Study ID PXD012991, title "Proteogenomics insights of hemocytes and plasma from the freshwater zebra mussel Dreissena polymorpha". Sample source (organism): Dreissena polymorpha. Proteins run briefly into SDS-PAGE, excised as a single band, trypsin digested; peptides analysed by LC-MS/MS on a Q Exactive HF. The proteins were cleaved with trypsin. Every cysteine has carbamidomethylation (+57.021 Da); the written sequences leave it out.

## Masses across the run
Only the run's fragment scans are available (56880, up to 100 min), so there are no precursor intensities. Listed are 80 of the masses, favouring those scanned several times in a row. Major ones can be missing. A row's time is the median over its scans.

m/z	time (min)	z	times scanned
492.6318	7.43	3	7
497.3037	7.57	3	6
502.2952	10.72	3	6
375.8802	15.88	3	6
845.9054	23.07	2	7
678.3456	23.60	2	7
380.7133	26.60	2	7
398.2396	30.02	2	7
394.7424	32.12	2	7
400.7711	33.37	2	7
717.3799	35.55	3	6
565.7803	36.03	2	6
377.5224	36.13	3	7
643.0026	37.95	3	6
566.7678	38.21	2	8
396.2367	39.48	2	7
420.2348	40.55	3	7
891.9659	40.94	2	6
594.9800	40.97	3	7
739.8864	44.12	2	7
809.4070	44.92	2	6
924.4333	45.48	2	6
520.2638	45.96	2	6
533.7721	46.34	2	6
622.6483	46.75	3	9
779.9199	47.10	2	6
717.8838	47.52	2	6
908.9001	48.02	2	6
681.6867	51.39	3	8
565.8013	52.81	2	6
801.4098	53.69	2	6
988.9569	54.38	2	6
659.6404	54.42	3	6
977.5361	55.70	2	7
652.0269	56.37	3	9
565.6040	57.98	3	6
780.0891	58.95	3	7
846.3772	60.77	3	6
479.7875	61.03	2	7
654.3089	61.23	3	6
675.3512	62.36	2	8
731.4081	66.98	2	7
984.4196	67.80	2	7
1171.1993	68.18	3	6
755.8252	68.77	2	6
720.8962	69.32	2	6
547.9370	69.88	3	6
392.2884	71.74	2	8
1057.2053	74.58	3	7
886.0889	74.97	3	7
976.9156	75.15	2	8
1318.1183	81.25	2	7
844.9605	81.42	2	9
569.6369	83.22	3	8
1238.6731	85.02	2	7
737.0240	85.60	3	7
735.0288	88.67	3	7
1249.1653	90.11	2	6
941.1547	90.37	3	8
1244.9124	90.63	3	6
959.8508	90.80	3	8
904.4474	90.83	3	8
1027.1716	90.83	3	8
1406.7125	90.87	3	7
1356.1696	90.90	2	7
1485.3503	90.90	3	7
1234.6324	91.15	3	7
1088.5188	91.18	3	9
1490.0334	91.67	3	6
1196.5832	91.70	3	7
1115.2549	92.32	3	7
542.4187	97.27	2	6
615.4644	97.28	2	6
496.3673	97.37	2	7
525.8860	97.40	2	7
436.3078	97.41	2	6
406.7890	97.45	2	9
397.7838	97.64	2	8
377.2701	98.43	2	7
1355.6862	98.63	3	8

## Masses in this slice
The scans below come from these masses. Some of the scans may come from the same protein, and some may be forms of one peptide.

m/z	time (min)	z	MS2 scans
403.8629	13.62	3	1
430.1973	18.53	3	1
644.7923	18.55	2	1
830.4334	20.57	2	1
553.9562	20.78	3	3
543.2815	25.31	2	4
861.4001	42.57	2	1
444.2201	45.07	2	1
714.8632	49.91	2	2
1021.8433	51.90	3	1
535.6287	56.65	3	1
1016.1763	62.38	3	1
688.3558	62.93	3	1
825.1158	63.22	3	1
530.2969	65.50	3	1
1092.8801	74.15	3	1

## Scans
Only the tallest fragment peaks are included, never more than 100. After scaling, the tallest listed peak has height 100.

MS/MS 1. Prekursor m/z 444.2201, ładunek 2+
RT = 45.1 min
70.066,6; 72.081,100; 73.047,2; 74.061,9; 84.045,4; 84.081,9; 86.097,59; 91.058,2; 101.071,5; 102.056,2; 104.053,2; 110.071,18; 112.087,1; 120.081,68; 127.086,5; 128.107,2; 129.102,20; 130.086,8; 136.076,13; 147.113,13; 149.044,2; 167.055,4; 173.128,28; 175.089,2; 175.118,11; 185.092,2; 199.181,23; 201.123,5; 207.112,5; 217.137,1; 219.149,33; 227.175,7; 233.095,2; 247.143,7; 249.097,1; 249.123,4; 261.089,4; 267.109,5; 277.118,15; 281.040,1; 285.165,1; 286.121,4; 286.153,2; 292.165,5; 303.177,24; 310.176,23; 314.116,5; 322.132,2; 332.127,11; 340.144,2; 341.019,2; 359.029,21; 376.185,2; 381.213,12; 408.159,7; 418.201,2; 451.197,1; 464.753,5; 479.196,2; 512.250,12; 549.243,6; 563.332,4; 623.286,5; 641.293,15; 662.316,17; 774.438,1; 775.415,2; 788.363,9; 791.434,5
Peaks accounted for:
72.081  imm V
120.081  imm F
219.149  a2
310.176  y2
129.102  y1-H2O
277.118  internal-FE
641.293  y5
147.113  y1
136.076  imm Y
381.213  y3
512.250  y4
332.127  internal-EMA
84.081  imm K-NH3
788.363  y6
130.086  y1-NH3
408.159  internal-FEM
247.143  b2
623.286  y5-H2O
314.116  internal-EMA-H2O
292.165  y2-H2O
261.089  internal-EM
84.045  imm E-H2O
249.123  internal-FE-CO
104.053  imm M
479.196  internal-FEMA
233.095  internal-EM-CO
102.056  imm E
376.185  b3
Sequence: VFEMAYK
Estimated probability: 0.99

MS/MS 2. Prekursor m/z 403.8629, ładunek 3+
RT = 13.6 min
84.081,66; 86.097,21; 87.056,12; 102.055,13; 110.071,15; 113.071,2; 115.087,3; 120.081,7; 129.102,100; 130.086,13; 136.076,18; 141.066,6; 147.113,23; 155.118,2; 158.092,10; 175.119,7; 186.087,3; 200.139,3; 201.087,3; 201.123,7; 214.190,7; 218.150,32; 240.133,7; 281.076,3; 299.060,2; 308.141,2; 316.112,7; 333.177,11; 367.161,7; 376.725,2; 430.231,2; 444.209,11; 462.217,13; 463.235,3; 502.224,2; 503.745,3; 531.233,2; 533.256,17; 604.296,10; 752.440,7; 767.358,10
Peaks accounted for:
129.102  y1-H2O
84.081  imm K-NH3
218.150  y2
147.113  y1
136.076  imm Y
533.256  y5
462.217  y4
130.086  y1-NH3
102.055  imm E
87.056  a1
333.177  y3
444.209  y4-H2O
158.092  a2
767.358  y7
604.296  y6
201.123  y2-NH3
316.112  internal-AED
186.087  b2
200.139  y2-H2O
503.745  y9-H2O^2
Sequence: NAEKYAAEDAK
Estimated probability: 0.99

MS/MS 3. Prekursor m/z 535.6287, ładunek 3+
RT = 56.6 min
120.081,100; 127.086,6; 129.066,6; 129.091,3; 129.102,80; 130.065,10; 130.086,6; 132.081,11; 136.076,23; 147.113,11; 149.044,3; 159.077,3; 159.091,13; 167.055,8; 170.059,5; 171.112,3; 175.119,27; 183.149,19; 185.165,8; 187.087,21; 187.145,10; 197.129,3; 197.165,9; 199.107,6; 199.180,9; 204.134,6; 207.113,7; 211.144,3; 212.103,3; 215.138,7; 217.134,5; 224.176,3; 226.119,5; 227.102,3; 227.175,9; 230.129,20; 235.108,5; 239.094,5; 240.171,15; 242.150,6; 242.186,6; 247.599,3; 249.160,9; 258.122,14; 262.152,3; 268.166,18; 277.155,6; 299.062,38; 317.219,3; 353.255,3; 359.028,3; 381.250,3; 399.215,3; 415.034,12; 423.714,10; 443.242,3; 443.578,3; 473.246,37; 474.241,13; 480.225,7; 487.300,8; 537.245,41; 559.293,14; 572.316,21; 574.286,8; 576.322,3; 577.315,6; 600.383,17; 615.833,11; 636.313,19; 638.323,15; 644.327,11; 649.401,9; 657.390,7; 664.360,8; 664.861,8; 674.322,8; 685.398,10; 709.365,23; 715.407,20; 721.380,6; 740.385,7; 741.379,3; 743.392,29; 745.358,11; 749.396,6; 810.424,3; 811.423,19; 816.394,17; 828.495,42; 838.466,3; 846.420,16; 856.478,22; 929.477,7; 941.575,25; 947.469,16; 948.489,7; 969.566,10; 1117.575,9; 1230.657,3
Peaks accounted for:
537.245  y5
473.246  y5-CH4SO
743.392  b7
175.119  y1
856.478  b8
572.316  y6-CH4SO
636.313  y6
644.327  b6
685.398  y7-CH4SO
969.566  b9
480.225  y4
749.396  y7
212.103  y3^2
838.466  b8-H2O
Sequence: KTDIGEVLLVGGM[Oxidation]TR
Estimated probability: 0.90

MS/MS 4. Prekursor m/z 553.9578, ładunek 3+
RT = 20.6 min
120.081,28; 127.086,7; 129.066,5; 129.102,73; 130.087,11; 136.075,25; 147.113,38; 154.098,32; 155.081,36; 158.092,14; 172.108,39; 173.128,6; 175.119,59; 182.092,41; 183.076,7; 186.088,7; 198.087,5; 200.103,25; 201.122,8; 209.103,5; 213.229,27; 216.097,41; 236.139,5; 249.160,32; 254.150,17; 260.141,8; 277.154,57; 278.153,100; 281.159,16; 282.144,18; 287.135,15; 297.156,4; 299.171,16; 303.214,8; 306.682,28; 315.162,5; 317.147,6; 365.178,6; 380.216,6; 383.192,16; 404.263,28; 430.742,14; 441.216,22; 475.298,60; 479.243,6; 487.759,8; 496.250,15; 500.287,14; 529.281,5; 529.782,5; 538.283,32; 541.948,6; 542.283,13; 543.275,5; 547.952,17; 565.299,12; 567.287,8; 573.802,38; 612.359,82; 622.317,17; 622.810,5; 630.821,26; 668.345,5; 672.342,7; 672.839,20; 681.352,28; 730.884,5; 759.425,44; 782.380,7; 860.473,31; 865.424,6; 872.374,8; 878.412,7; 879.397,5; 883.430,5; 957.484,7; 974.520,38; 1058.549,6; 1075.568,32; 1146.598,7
Peaks accounted for:
612.359  y5
475.298  y4
175.119  y1
759.425  y6
182.092  b2-H2O
216.097  internal-TN
172.108  a2
974.520  y8
573.802  y10^2
538.283  y9^2
1075.568  y9
860.473  y7
681.352  y12^2
306.682  y5^2
404.263  y3
120.081  imm F
630.821  y11^2
200.103  b2
672.839  y12-NH3^2
282.144  b3-NH3
547.952  precursor-H2O^3
622.317  y11-NH3^2
281.159  b3-H2O
383.192  b4-NH3
299.171  b3
287.135  internal-TNA
496.250  b5-H2O
158.092  y1-NH3
430.742  y7^2
201.122  internal-VT
487.759  y8^2
303.214  y2
567.287  b6-H2O
183.076  b2-NH3
1146.598  y10
957.484  y8-NH3
186.088  internal-NA
782.380  b8-H2O
672.342  y12-H2O^2
380.216  y6^2
1058.549  y9-NH3
479.243  y8-NH3^2
173.128  internal-VT-CO
317.147  internal-TNT
730.884  y13^2
209.103  internal-HA
883.430  b9-H2O
529.782  y9-H2O^2 13C
198.087  internal-TN-H2O
529.281  y9-H2O^2
Sequence: QAVTNATNTFHATKR
Estimated probability: 0.99

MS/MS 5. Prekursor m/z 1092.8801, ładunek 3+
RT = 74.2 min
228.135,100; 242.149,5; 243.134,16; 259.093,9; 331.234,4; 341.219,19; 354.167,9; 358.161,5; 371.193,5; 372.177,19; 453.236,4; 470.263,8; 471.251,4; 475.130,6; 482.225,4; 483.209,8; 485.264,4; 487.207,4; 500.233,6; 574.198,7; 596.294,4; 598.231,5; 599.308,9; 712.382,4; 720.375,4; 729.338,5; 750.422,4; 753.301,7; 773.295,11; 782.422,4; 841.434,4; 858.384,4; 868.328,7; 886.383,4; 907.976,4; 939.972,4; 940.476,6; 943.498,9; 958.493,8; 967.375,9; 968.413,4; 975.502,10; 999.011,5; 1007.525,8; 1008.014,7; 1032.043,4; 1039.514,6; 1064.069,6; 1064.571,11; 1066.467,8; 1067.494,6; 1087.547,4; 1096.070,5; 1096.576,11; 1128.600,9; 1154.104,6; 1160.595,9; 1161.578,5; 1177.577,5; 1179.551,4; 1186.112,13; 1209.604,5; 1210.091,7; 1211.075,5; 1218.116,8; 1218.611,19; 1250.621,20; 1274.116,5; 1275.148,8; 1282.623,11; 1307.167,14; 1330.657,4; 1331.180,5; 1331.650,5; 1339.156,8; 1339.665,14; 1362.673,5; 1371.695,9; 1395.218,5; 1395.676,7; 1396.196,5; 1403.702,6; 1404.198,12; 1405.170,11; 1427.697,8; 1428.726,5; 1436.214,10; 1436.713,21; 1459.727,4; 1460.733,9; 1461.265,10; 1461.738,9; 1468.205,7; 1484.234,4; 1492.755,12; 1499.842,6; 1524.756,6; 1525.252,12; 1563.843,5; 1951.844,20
Peaks accounted for:
372.177  b6^2
243.134  b2
470.263  y4-H2O
1403.702  y13
1428.726  b12
1395.218  y25^2
1331.180  y24^2
471.251  y4-NH3
1459.727  y26^2
596.294  b5-H2O
1484.234  b27-H2O^2
Sequence: LENEKEQLLSMLQEGENSETGVQLSVVDR selected as M+2
Estimated probability: 0.35
Other candidates: LEN[Deamidated]EKEQLLSMLQEGENSETGVQLSVVDR selected as M+1 (confidence 0.10); anything else (confidence 0.55)

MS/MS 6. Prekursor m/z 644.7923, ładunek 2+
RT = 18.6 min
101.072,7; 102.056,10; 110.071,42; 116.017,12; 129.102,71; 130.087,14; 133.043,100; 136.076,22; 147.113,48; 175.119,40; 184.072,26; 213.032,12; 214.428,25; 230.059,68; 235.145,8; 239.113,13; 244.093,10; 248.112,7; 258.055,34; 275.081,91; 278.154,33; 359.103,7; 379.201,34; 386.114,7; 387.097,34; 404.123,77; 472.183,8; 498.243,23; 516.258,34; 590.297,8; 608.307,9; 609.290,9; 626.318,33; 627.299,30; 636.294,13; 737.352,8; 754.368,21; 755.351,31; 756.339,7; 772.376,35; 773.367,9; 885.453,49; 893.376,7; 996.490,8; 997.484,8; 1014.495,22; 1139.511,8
Peaks accounted for:
133.043  a1
275.081  b2
404.123  b3
129.102  y1-H2O
885.453  y7
147.113  y1
110.071  imm H
772.376  y6
516.258  y4
387.097  b3-NH3
379.201  y3
258.055  b2-NH3
278.154  y2
755.351  y6-NH3
498.243  y4-H2O
1014.495  y8
754.368  y6-H2O
130.087  y1-NH3
239.113  internal-HT
102.056  imm E
244.093  internal-NE
997.484  y8-NH3
996.490  y8-H2O
386.114  b3-H2O
101.072  imm Q
Sequence: CNELQQHTMK
Estimated probability: 0.99

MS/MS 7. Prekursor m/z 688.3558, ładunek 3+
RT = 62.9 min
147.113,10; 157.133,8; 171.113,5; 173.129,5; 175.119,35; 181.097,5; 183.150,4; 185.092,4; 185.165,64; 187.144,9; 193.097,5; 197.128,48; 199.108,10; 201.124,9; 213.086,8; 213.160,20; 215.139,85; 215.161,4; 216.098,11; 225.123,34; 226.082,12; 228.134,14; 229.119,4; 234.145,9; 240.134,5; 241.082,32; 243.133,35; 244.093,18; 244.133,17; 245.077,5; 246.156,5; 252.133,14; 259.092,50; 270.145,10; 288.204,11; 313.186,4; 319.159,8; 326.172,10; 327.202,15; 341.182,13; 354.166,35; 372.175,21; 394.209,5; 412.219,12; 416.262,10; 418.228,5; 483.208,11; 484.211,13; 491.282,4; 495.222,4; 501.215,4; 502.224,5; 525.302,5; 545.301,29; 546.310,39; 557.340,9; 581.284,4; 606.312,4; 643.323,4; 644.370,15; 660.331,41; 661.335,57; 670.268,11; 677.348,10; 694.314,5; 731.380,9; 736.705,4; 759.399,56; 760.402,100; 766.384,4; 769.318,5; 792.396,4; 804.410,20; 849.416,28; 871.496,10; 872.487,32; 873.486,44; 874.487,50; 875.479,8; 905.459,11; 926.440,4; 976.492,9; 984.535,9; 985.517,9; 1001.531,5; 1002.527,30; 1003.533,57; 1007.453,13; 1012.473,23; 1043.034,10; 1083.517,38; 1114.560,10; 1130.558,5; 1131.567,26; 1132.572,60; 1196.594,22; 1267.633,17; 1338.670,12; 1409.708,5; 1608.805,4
Peaks accounted for:
185.165  a2
661.335  y13-NH3^2
1083.517  y10
849.416  y8
1012.473  y9
1196.594  y11
804.410  y16^2
213.160  b2
1267.633  y12
244.133  y2-H2O
327.202  b3
252.133  internal-PTA-H2O
341.182  internal-PTAA
412.219  internal-PTAAA
1338.670  y13
270.145  internal-PTA
147.113  y1
319.159  y3
418.228  y4
1409.708  y14
525.302  internal-PTAAAL
792.396  y7
Sequence: VINEPTAAALAYGMDKVGDK
Estimated probability: 0.99

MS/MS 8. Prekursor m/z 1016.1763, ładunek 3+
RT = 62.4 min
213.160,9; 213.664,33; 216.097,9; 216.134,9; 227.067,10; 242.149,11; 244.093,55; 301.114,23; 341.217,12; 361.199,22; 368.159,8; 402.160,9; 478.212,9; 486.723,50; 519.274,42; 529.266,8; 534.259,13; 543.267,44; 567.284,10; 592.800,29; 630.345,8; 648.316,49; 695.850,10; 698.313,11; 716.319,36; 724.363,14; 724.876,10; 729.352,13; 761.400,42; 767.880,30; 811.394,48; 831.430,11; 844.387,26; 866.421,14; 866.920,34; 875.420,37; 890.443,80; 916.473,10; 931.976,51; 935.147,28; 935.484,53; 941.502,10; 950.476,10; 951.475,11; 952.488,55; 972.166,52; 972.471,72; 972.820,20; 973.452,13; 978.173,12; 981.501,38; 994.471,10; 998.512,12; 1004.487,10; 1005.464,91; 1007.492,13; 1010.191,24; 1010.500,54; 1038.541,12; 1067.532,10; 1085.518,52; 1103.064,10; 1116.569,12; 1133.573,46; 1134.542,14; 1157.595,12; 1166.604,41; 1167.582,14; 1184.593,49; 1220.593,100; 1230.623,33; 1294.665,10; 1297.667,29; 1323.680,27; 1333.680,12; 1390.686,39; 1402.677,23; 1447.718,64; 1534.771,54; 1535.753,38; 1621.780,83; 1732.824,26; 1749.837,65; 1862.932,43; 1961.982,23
Peaks accounted for:
1220.593  y10
1005.464  y8
1621.780  y15
890.443  y7
1749.837  y16
1447.718  y13
244.093  b2
1534.771  y14
1010.500  precursor-NH3^3
935.484  y26^3 13C
1085.518  b10
931.976  y17^2
486.723  b9^2
648.316  y5
1184.593  b11
811.394  y15^2
1133.573  y9
543.267  b10^2
1862.932  y17
519.274  y4
761.400  y6
1390.686  y12
981.501  y18^2
875.420  y16^2
716.319  b7
866.920  y16-NH3^2
1230.623  y22^2
767.880  y14^2
592.800  b11^2
1297.667  b12
935.147  y26^3
844.387  b8
1732.824  y16-NH3
1961.982  y18
301.114  b3
866.421  y16-H2O^2
1167.582  b11-NH3
1134.542  b22-H2O^2
724.363  y13^2
534.259  b10-H2O^2
1333.680  y11
341.217  internal-QIV
1157.595  y21-NH3^2
698.313  b7-H2O
242.149  internal-QI
1294.665  y23^2
227.067  b2-NH3
567.284  y9^2
695.850  y12^2
216.134  internal-SK
478.212  b9-NH3^2
216.097  a2
213.160  internal-IV
402.160  b4
Sequence: DQGTGKEQQIVIQSSGGLSKDEIENMVR
Estimated probability: 0.99

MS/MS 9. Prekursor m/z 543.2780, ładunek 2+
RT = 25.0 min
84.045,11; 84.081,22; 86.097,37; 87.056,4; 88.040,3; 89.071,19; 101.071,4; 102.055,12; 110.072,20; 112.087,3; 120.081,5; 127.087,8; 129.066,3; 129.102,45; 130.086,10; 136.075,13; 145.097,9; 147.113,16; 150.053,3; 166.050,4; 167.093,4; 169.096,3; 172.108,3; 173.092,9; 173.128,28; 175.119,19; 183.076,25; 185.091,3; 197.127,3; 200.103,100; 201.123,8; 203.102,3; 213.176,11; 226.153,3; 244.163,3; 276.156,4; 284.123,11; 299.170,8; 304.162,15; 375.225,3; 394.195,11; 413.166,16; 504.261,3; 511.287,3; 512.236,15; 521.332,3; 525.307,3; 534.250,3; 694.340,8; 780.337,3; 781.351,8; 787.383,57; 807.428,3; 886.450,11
Peaks accounted for:
200.103  b2
787.383  y7
129.102  y1-H2O
183.076  b2-NH3
84.081  imm K-NH3
147.113  y1
413.166  internal-PADE
512.236  internal-PADEV
102.055  imm E
394.195  y7^2
284.123  internal-PAD
84.045  imm E-H2O
886.450  y8
130.086  y1-NH3
299.170  b3
101.071  imm Q
276.156  y2
504.261  y4
88.040  imm D
375.225  y3
172.108  a2
Sequence: AQVPADEVEK
Estimated probability: 0.99

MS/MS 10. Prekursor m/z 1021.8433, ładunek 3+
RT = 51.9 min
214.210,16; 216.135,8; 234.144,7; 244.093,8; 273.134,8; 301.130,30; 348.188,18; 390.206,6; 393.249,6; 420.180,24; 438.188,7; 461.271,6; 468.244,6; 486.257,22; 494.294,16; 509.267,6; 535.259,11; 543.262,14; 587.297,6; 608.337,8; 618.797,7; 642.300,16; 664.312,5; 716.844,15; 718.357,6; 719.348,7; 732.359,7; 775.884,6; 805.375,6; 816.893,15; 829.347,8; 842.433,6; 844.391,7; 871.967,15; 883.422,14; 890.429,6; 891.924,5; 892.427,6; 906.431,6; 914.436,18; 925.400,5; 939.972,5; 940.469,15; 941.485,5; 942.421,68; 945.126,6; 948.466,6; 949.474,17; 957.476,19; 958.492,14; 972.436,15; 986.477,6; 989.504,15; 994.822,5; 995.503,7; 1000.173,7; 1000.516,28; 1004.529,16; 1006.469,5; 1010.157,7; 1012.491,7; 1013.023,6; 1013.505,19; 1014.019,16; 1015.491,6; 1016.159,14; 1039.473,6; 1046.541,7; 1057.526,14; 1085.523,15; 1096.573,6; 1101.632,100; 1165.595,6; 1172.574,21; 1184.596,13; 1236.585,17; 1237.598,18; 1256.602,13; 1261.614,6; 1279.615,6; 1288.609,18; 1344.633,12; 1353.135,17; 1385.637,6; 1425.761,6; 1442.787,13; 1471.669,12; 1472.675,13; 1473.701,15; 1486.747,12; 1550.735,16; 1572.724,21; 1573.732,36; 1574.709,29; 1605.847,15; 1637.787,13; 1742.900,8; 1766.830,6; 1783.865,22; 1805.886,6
Peaks accounted for:
1000.516  precursor-CH4SO^3 13C
957.476  b19^2
1237.598  y10 13C
1236.585  y10
1550.735  y14
989.504  y18^2
1085.523  b10
972.436  b9
940.469  y17^2 13C
1057.526  a10
543.262  b10^2
883.422  y16^2
1637.787  y15
1184.596  b11
1486.747  y14-CH4SO
535.259  y4
244.093  b2
732.359  y13^2
844.391  b8
1000.173  precursor-CH4SO^3
618.797  y10^2
775.884  y14^2
842.433  y7-CH4SO
1425.761  b13
1015.491  precursor-H2O^3
1165.595  y21-NH3^2
1013.023  b20-NH3^2
948.466  b19-H2O^2
906.431  y7
939.972  y17^2
664.312  y5
Sequence: DQGTGKEQQIVIQSSGGLSKDEIENM[Oxidation]VR selected as M+1
Estimated probability: 0.99

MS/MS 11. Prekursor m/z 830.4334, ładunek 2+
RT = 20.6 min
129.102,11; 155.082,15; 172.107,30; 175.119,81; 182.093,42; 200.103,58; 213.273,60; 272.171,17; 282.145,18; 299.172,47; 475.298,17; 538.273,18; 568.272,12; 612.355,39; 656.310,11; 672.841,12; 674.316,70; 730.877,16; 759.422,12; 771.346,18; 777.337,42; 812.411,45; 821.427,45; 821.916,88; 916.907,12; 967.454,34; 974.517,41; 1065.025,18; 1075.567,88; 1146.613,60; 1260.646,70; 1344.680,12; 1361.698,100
The same neutral mass as scan 4, in a different charge state and at about the same time. The peaks in common include that scan's y1, y4, y5, y6, y8, y9, y10 and y13^2.
Peaks accounted for:
1361.698  y12
1075.567  y9
821.916  precursor-NH3^2
175.119  y1
1260.646  y11
1146.613  y10
200.103  b2
299.172  b3
821.427  precursor-H2O^2
182.093  b2-H2O
974.517  y8
612.355  y5
172.107  a2
282.145  b3-NH3
475.298  y4
730.877  y13^2
759.422  y6
672.841  y12-NH3^2
568.272  b6-NH3
Sequence: QAVTNATNTFHATKR
Estimated probability: 0.99

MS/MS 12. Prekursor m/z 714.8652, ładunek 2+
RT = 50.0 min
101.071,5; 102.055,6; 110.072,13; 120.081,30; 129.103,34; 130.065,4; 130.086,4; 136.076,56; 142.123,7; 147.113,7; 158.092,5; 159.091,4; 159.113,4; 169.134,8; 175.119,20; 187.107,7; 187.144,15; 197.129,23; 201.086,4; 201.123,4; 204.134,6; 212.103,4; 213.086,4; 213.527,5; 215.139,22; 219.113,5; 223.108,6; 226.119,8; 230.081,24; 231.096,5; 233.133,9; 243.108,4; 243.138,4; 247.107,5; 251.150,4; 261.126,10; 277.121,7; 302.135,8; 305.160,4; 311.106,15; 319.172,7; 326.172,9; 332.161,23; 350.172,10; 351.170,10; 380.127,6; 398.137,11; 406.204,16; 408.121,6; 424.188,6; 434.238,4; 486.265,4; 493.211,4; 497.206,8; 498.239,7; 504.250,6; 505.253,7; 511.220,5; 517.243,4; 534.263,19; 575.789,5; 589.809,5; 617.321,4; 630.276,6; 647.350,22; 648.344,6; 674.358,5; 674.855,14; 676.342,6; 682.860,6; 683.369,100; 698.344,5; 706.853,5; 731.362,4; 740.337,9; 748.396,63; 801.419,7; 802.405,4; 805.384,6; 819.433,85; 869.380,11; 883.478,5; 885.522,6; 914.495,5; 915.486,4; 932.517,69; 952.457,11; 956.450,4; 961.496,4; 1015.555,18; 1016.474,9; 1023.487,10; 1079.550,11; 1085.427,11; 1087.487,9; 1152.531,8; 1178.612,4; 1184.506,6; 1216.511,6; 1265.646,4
Peaks accounted for: nothing assigned
Sequence: unknown
Part of the spectrum fits: ITEAFENQFM[Oxidation]GK/2 at m/z 715.83, with y1 147.113, y2 204.134, b2 215.139, y3 351.170, y4 498.239, y6 740.337, y7 869.380, y9 1087.487

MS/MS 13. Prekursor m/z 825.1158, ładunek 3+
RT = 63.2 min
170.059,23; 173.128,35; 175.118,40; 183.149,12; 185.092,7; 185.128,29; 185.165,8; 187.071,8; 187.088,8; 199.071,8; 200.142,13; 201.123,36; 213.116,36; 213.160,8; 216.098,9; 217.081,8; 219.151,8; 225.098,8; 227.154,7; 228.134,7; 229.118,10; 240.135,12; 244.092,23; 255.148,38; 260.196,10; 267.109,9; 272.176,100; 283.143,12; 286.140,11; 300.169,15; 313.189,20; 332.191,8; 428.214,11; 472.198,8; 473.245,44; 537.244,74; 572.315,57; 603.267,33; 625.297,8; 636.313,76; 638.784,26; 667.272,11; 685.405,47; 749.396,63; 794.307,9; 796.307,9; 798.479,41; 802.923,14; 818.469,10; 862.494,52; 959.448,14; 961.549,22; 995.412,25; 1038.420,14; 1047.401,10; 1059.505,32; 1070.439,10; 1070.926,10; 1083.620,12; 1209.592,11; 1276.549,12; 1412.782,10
Against scan 3, this peptide measures about 868.46 Da heavier. Recurring here: scan 3's y1, y5, y6 and y7.
Peaks accounted for:
636.313  y6
537.244  y5
749.396  y7
572.315  y6-CH4SO
473.245  y5-CH4SO
798.479  y8-CH4SO
175.118  y1
185.128  b2
961.549  y9
313.189  b3
1083.620  y11-CH4SO
286.140  internal-DIG
428.214  b4
1412.782  y14-CH4SO
Sequence: ALQDAEIKKTDIGEVLLVGGM[Oxidation]TR
Estimated probability: 0.90

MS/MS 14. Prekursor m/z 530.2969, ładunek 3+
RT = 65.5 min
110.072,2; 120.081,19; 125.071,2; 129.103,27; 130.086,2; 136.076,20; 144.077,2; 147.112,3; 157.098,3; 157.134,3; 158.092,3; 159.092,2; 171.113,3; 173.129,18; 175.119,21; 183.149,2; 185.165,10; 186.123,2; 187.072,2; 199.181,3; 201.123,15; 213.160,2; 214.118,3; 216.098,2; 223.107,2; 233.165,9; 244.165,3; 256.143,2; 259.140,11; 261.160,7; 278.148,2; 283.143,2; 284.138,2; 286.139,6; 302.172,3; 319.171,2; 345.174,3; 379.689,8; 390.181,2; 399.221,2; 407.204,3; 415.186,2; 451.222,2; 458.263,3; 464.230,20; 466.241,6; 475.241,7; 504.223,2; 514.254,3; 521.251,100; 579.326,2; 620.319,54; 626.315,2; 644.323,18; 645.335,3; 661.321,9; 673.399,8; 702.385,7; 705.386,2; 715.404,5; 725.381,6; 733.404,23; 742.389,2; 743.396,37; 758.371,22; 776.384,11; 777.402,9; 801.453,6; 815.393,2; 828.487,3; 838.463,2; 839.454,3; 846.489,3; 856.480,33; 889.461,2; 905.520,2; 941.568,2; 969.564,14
Compared with scan 3, the neutral mass is about 16.00 Da lighter. The peaks in common include scan 3's b6, b7, b8, b9 and y1. Moved by the same mass: that scan's y4 to 464.230, y5 to 521.251, y6 to 620.319, y7 to 733.404.
Peaks accounted for:
521.251  y5
620.319  y6
743.396  b7
856.480  b8
129.103  internal-VG-CO
733.404  y7
175.119  y1
464.230  y4
644.323  b6
969.564  b9
259.140  y2-NH3
185.165  internal-VL-CO
725.381  b7-H2O
286.139  internal-DIG
715.404  a7
345.174  b3
839.454  b8-NH3
158.092  y1-NH3
157.098  internal-VG
458.263  b4
828.487  a8
171.113  internal-IG
846.489  y8
407.204  y3
214.118  internal-VGG
213.160  internal-VL
838.463  b8-H2O
415.186  internal-DIGE
504.223  y5-NH3
187.072  internal-GE
390.181  y3-NH3
626.315  b6-H2O
941.568  a9
Sequence: KTDIGEVLLVGGMTR
Estimated probability: 0.99
Likely interfering peptide: SLTPWWNR/2 at m/z 530.27, with b2 201.123, b3 302.172, b4 399.221, y3 475.241, y4 661.321, y5 758.371

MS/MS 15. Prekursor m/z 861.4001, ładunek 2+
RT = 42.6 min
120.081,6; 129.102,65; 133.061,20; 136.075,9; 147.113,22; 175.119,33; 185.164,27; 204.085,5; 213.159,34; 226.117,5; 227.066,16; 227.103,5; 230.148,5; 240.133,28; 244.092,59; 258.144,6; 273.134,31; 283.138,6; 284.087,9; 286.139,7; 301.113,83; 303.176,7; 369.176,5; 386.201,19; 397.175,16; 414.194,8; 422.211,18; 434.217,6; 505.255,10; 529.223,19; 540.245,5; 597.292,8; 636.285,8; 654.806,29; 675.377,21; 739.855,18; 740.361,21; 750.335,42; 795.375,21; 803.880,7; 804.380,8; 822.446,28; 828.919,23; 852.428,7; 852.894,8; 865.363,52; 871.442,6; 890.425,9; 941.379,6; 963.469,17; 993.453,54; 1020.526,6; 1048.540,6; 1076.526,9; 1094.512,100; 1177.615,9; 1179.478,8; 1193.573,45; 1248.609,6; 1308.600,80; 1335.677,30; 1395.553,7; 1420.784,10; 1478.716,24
Peaks accounted for:
1094.512  y9
301.113  b3
1308.600  y11
244.092  b2
993.453  y8
865.363  y7
1193.573  y10
750.335  y6
175.119  y1
654.806  y11^2
1478.716  y13
740.361  y13^2 13C
795.375  y14-NH3^2
386.201  a4
529.223  b5
739.855  y13^2
227.066  b2-NH3
397.175  b4-NH3
505.255  y4
284.087  b3-NH3
414.194  b4
636.285  y5
804.380  y14^2 13C
597.292  y10^2
852.894  precursor-NH3^2
803.880  y14^2
303.176  y2
286.139  internal-GID
434.217  y3
230.148  internal-TK
Sequence: DQGIDVTKDNMAMQR
Estimated probability: 0.99

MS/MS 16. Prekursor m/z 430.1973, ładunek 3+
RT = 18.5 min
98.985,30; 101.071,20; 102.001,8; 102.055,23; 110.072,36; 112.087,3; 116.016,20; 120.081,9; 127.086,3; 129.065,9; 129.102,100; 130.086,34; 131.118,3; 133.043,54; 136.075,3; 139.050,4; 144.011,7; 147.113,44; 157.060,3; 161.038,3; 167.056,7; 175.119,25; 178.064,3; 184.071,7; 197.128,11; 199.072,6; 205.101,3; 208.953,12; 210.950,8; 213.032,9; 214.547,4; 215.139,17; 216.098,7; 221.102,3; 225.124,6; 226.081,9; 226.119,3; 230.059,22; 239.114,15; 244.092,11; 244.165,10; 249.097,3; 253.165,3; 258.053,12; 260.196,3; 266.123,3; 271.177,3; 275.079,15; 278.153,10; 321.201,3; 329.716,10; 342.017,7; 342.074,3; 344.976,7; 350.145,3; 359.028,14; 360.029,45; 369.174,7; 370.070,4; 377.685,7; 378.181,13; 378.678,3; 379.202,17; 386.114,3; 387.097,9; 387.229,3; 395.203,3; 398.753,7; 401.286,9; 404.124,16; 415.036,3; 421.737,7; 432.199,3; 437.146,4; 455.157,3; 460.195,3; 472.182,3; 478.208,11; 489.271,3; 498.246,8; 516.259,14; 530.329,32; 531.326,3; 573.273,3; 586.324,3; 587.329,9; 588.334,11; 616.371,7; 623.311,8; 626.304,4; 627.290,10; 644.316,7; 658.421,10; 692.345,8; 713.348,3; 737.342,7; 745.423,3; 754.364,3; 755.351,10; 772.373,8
The same neutral mass as scan 6, at another charge and at about the same time. Recurring here: scan 6's b2, b3, y1, y2, y3, y4 and y6.
Peaks accounted for:
129.102  y1-H2O
133.043  a1
147.113  y1
110.072  imm H
130.086  y1-NH3
102.055  imm E
101.071  imm Q
379.202  y3
404.124  b3
275.079  b2
516.259  y4
378.181  y6-NH3^2
258.053  b2-NH3
755.351  y6-NH3
627.290  y5-NH3
278.153  y2
387.097  b3-NH3
498.246  y4-H2O
772.373  y6
644.316  y5
377.685  y6-H2O^2
626.304  y5-H2O
754.364  y6-H2O
386.114  b3-H2O
Sequence: CNELQQHTMK
Estimated probability: 0.99

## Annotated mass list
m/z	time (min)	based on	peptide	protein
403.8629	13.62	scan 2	NAEKYAAEDAK	Uncharacterized protein (A0A9D4EY43)
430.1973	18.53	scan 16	CNELQQHTMK	Uncharacterized protein (A0A9D4EY43)
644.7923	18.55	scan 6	CNELQQHTMK	Uncharacterized protein (A0A9D4EY43)
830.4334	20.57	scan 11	QAVTNATNTFHATKR	Uncharacterized protein (A0A9D4EY43)
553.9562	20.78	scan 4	QAVTNATNTFHATKR	Uncharacterized protein (A0A9D4EY43)
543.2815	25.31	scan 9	AQVPADEVEK	Uncharacterized protein (A0A9D4EY43)
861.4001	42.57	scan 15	DQGIDVTKDNMAMQR	Uncharacterized protein (A0A9D4EY43)
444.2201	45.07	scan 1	VFEMAYK	Uncharacterized protein (A0A9D4EY43)
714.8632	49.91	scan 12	unknown	-
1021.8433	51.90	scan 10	DQGTGKEQQIVIQSSGGLSKDEIENM[Oxidation]VR selected as M+1	Uncharacterized protein (A0A9D4EY43)
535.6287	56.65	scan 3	KTDIGEVLLVGGM[Oxidation]TR	Uncharacterized protein (A0A9D4EY43)
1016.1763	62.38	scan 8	DQGTGKEQQIVIQSSGGLSKDEIENMVR	Uncharacterized protein (A0A9D4EY43)
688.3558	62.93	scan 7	VINEPTAAALAYGMDKVGDK	Uncharacterized protein (A0A9D4EY43)
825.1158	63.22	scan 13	ALQDAEIKKTDIGEVLLVGGM[Oxidation]TR	Uncharacterized protein (A0A9D4EY43)
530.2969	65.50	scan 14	KTDIGEVLLVGGMTR	Uncharacterized protein (A0A9D4EY43)
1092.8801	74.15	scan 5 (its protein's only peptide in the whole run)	LENEKEQLLSMLQEGENSETGVQLSVVDR selected as M+2 (only a guess)	Uncharacterized protein (A0A9D4DPQ0), if the peptide is right (rests on one peptide)

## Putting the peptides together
- Scans 1, 2, 3, 4, 6, 7, 8, 9, 10, 11, 13, 14, 15 and 16: 10 peptides of Uncharacterized protein (DPMN_167084, A0A9D4EY43). These scans cover residues 110-124, 221-240, 295-309, 371-393, 538-576, 603-612 and 639-655 of its 686 residues.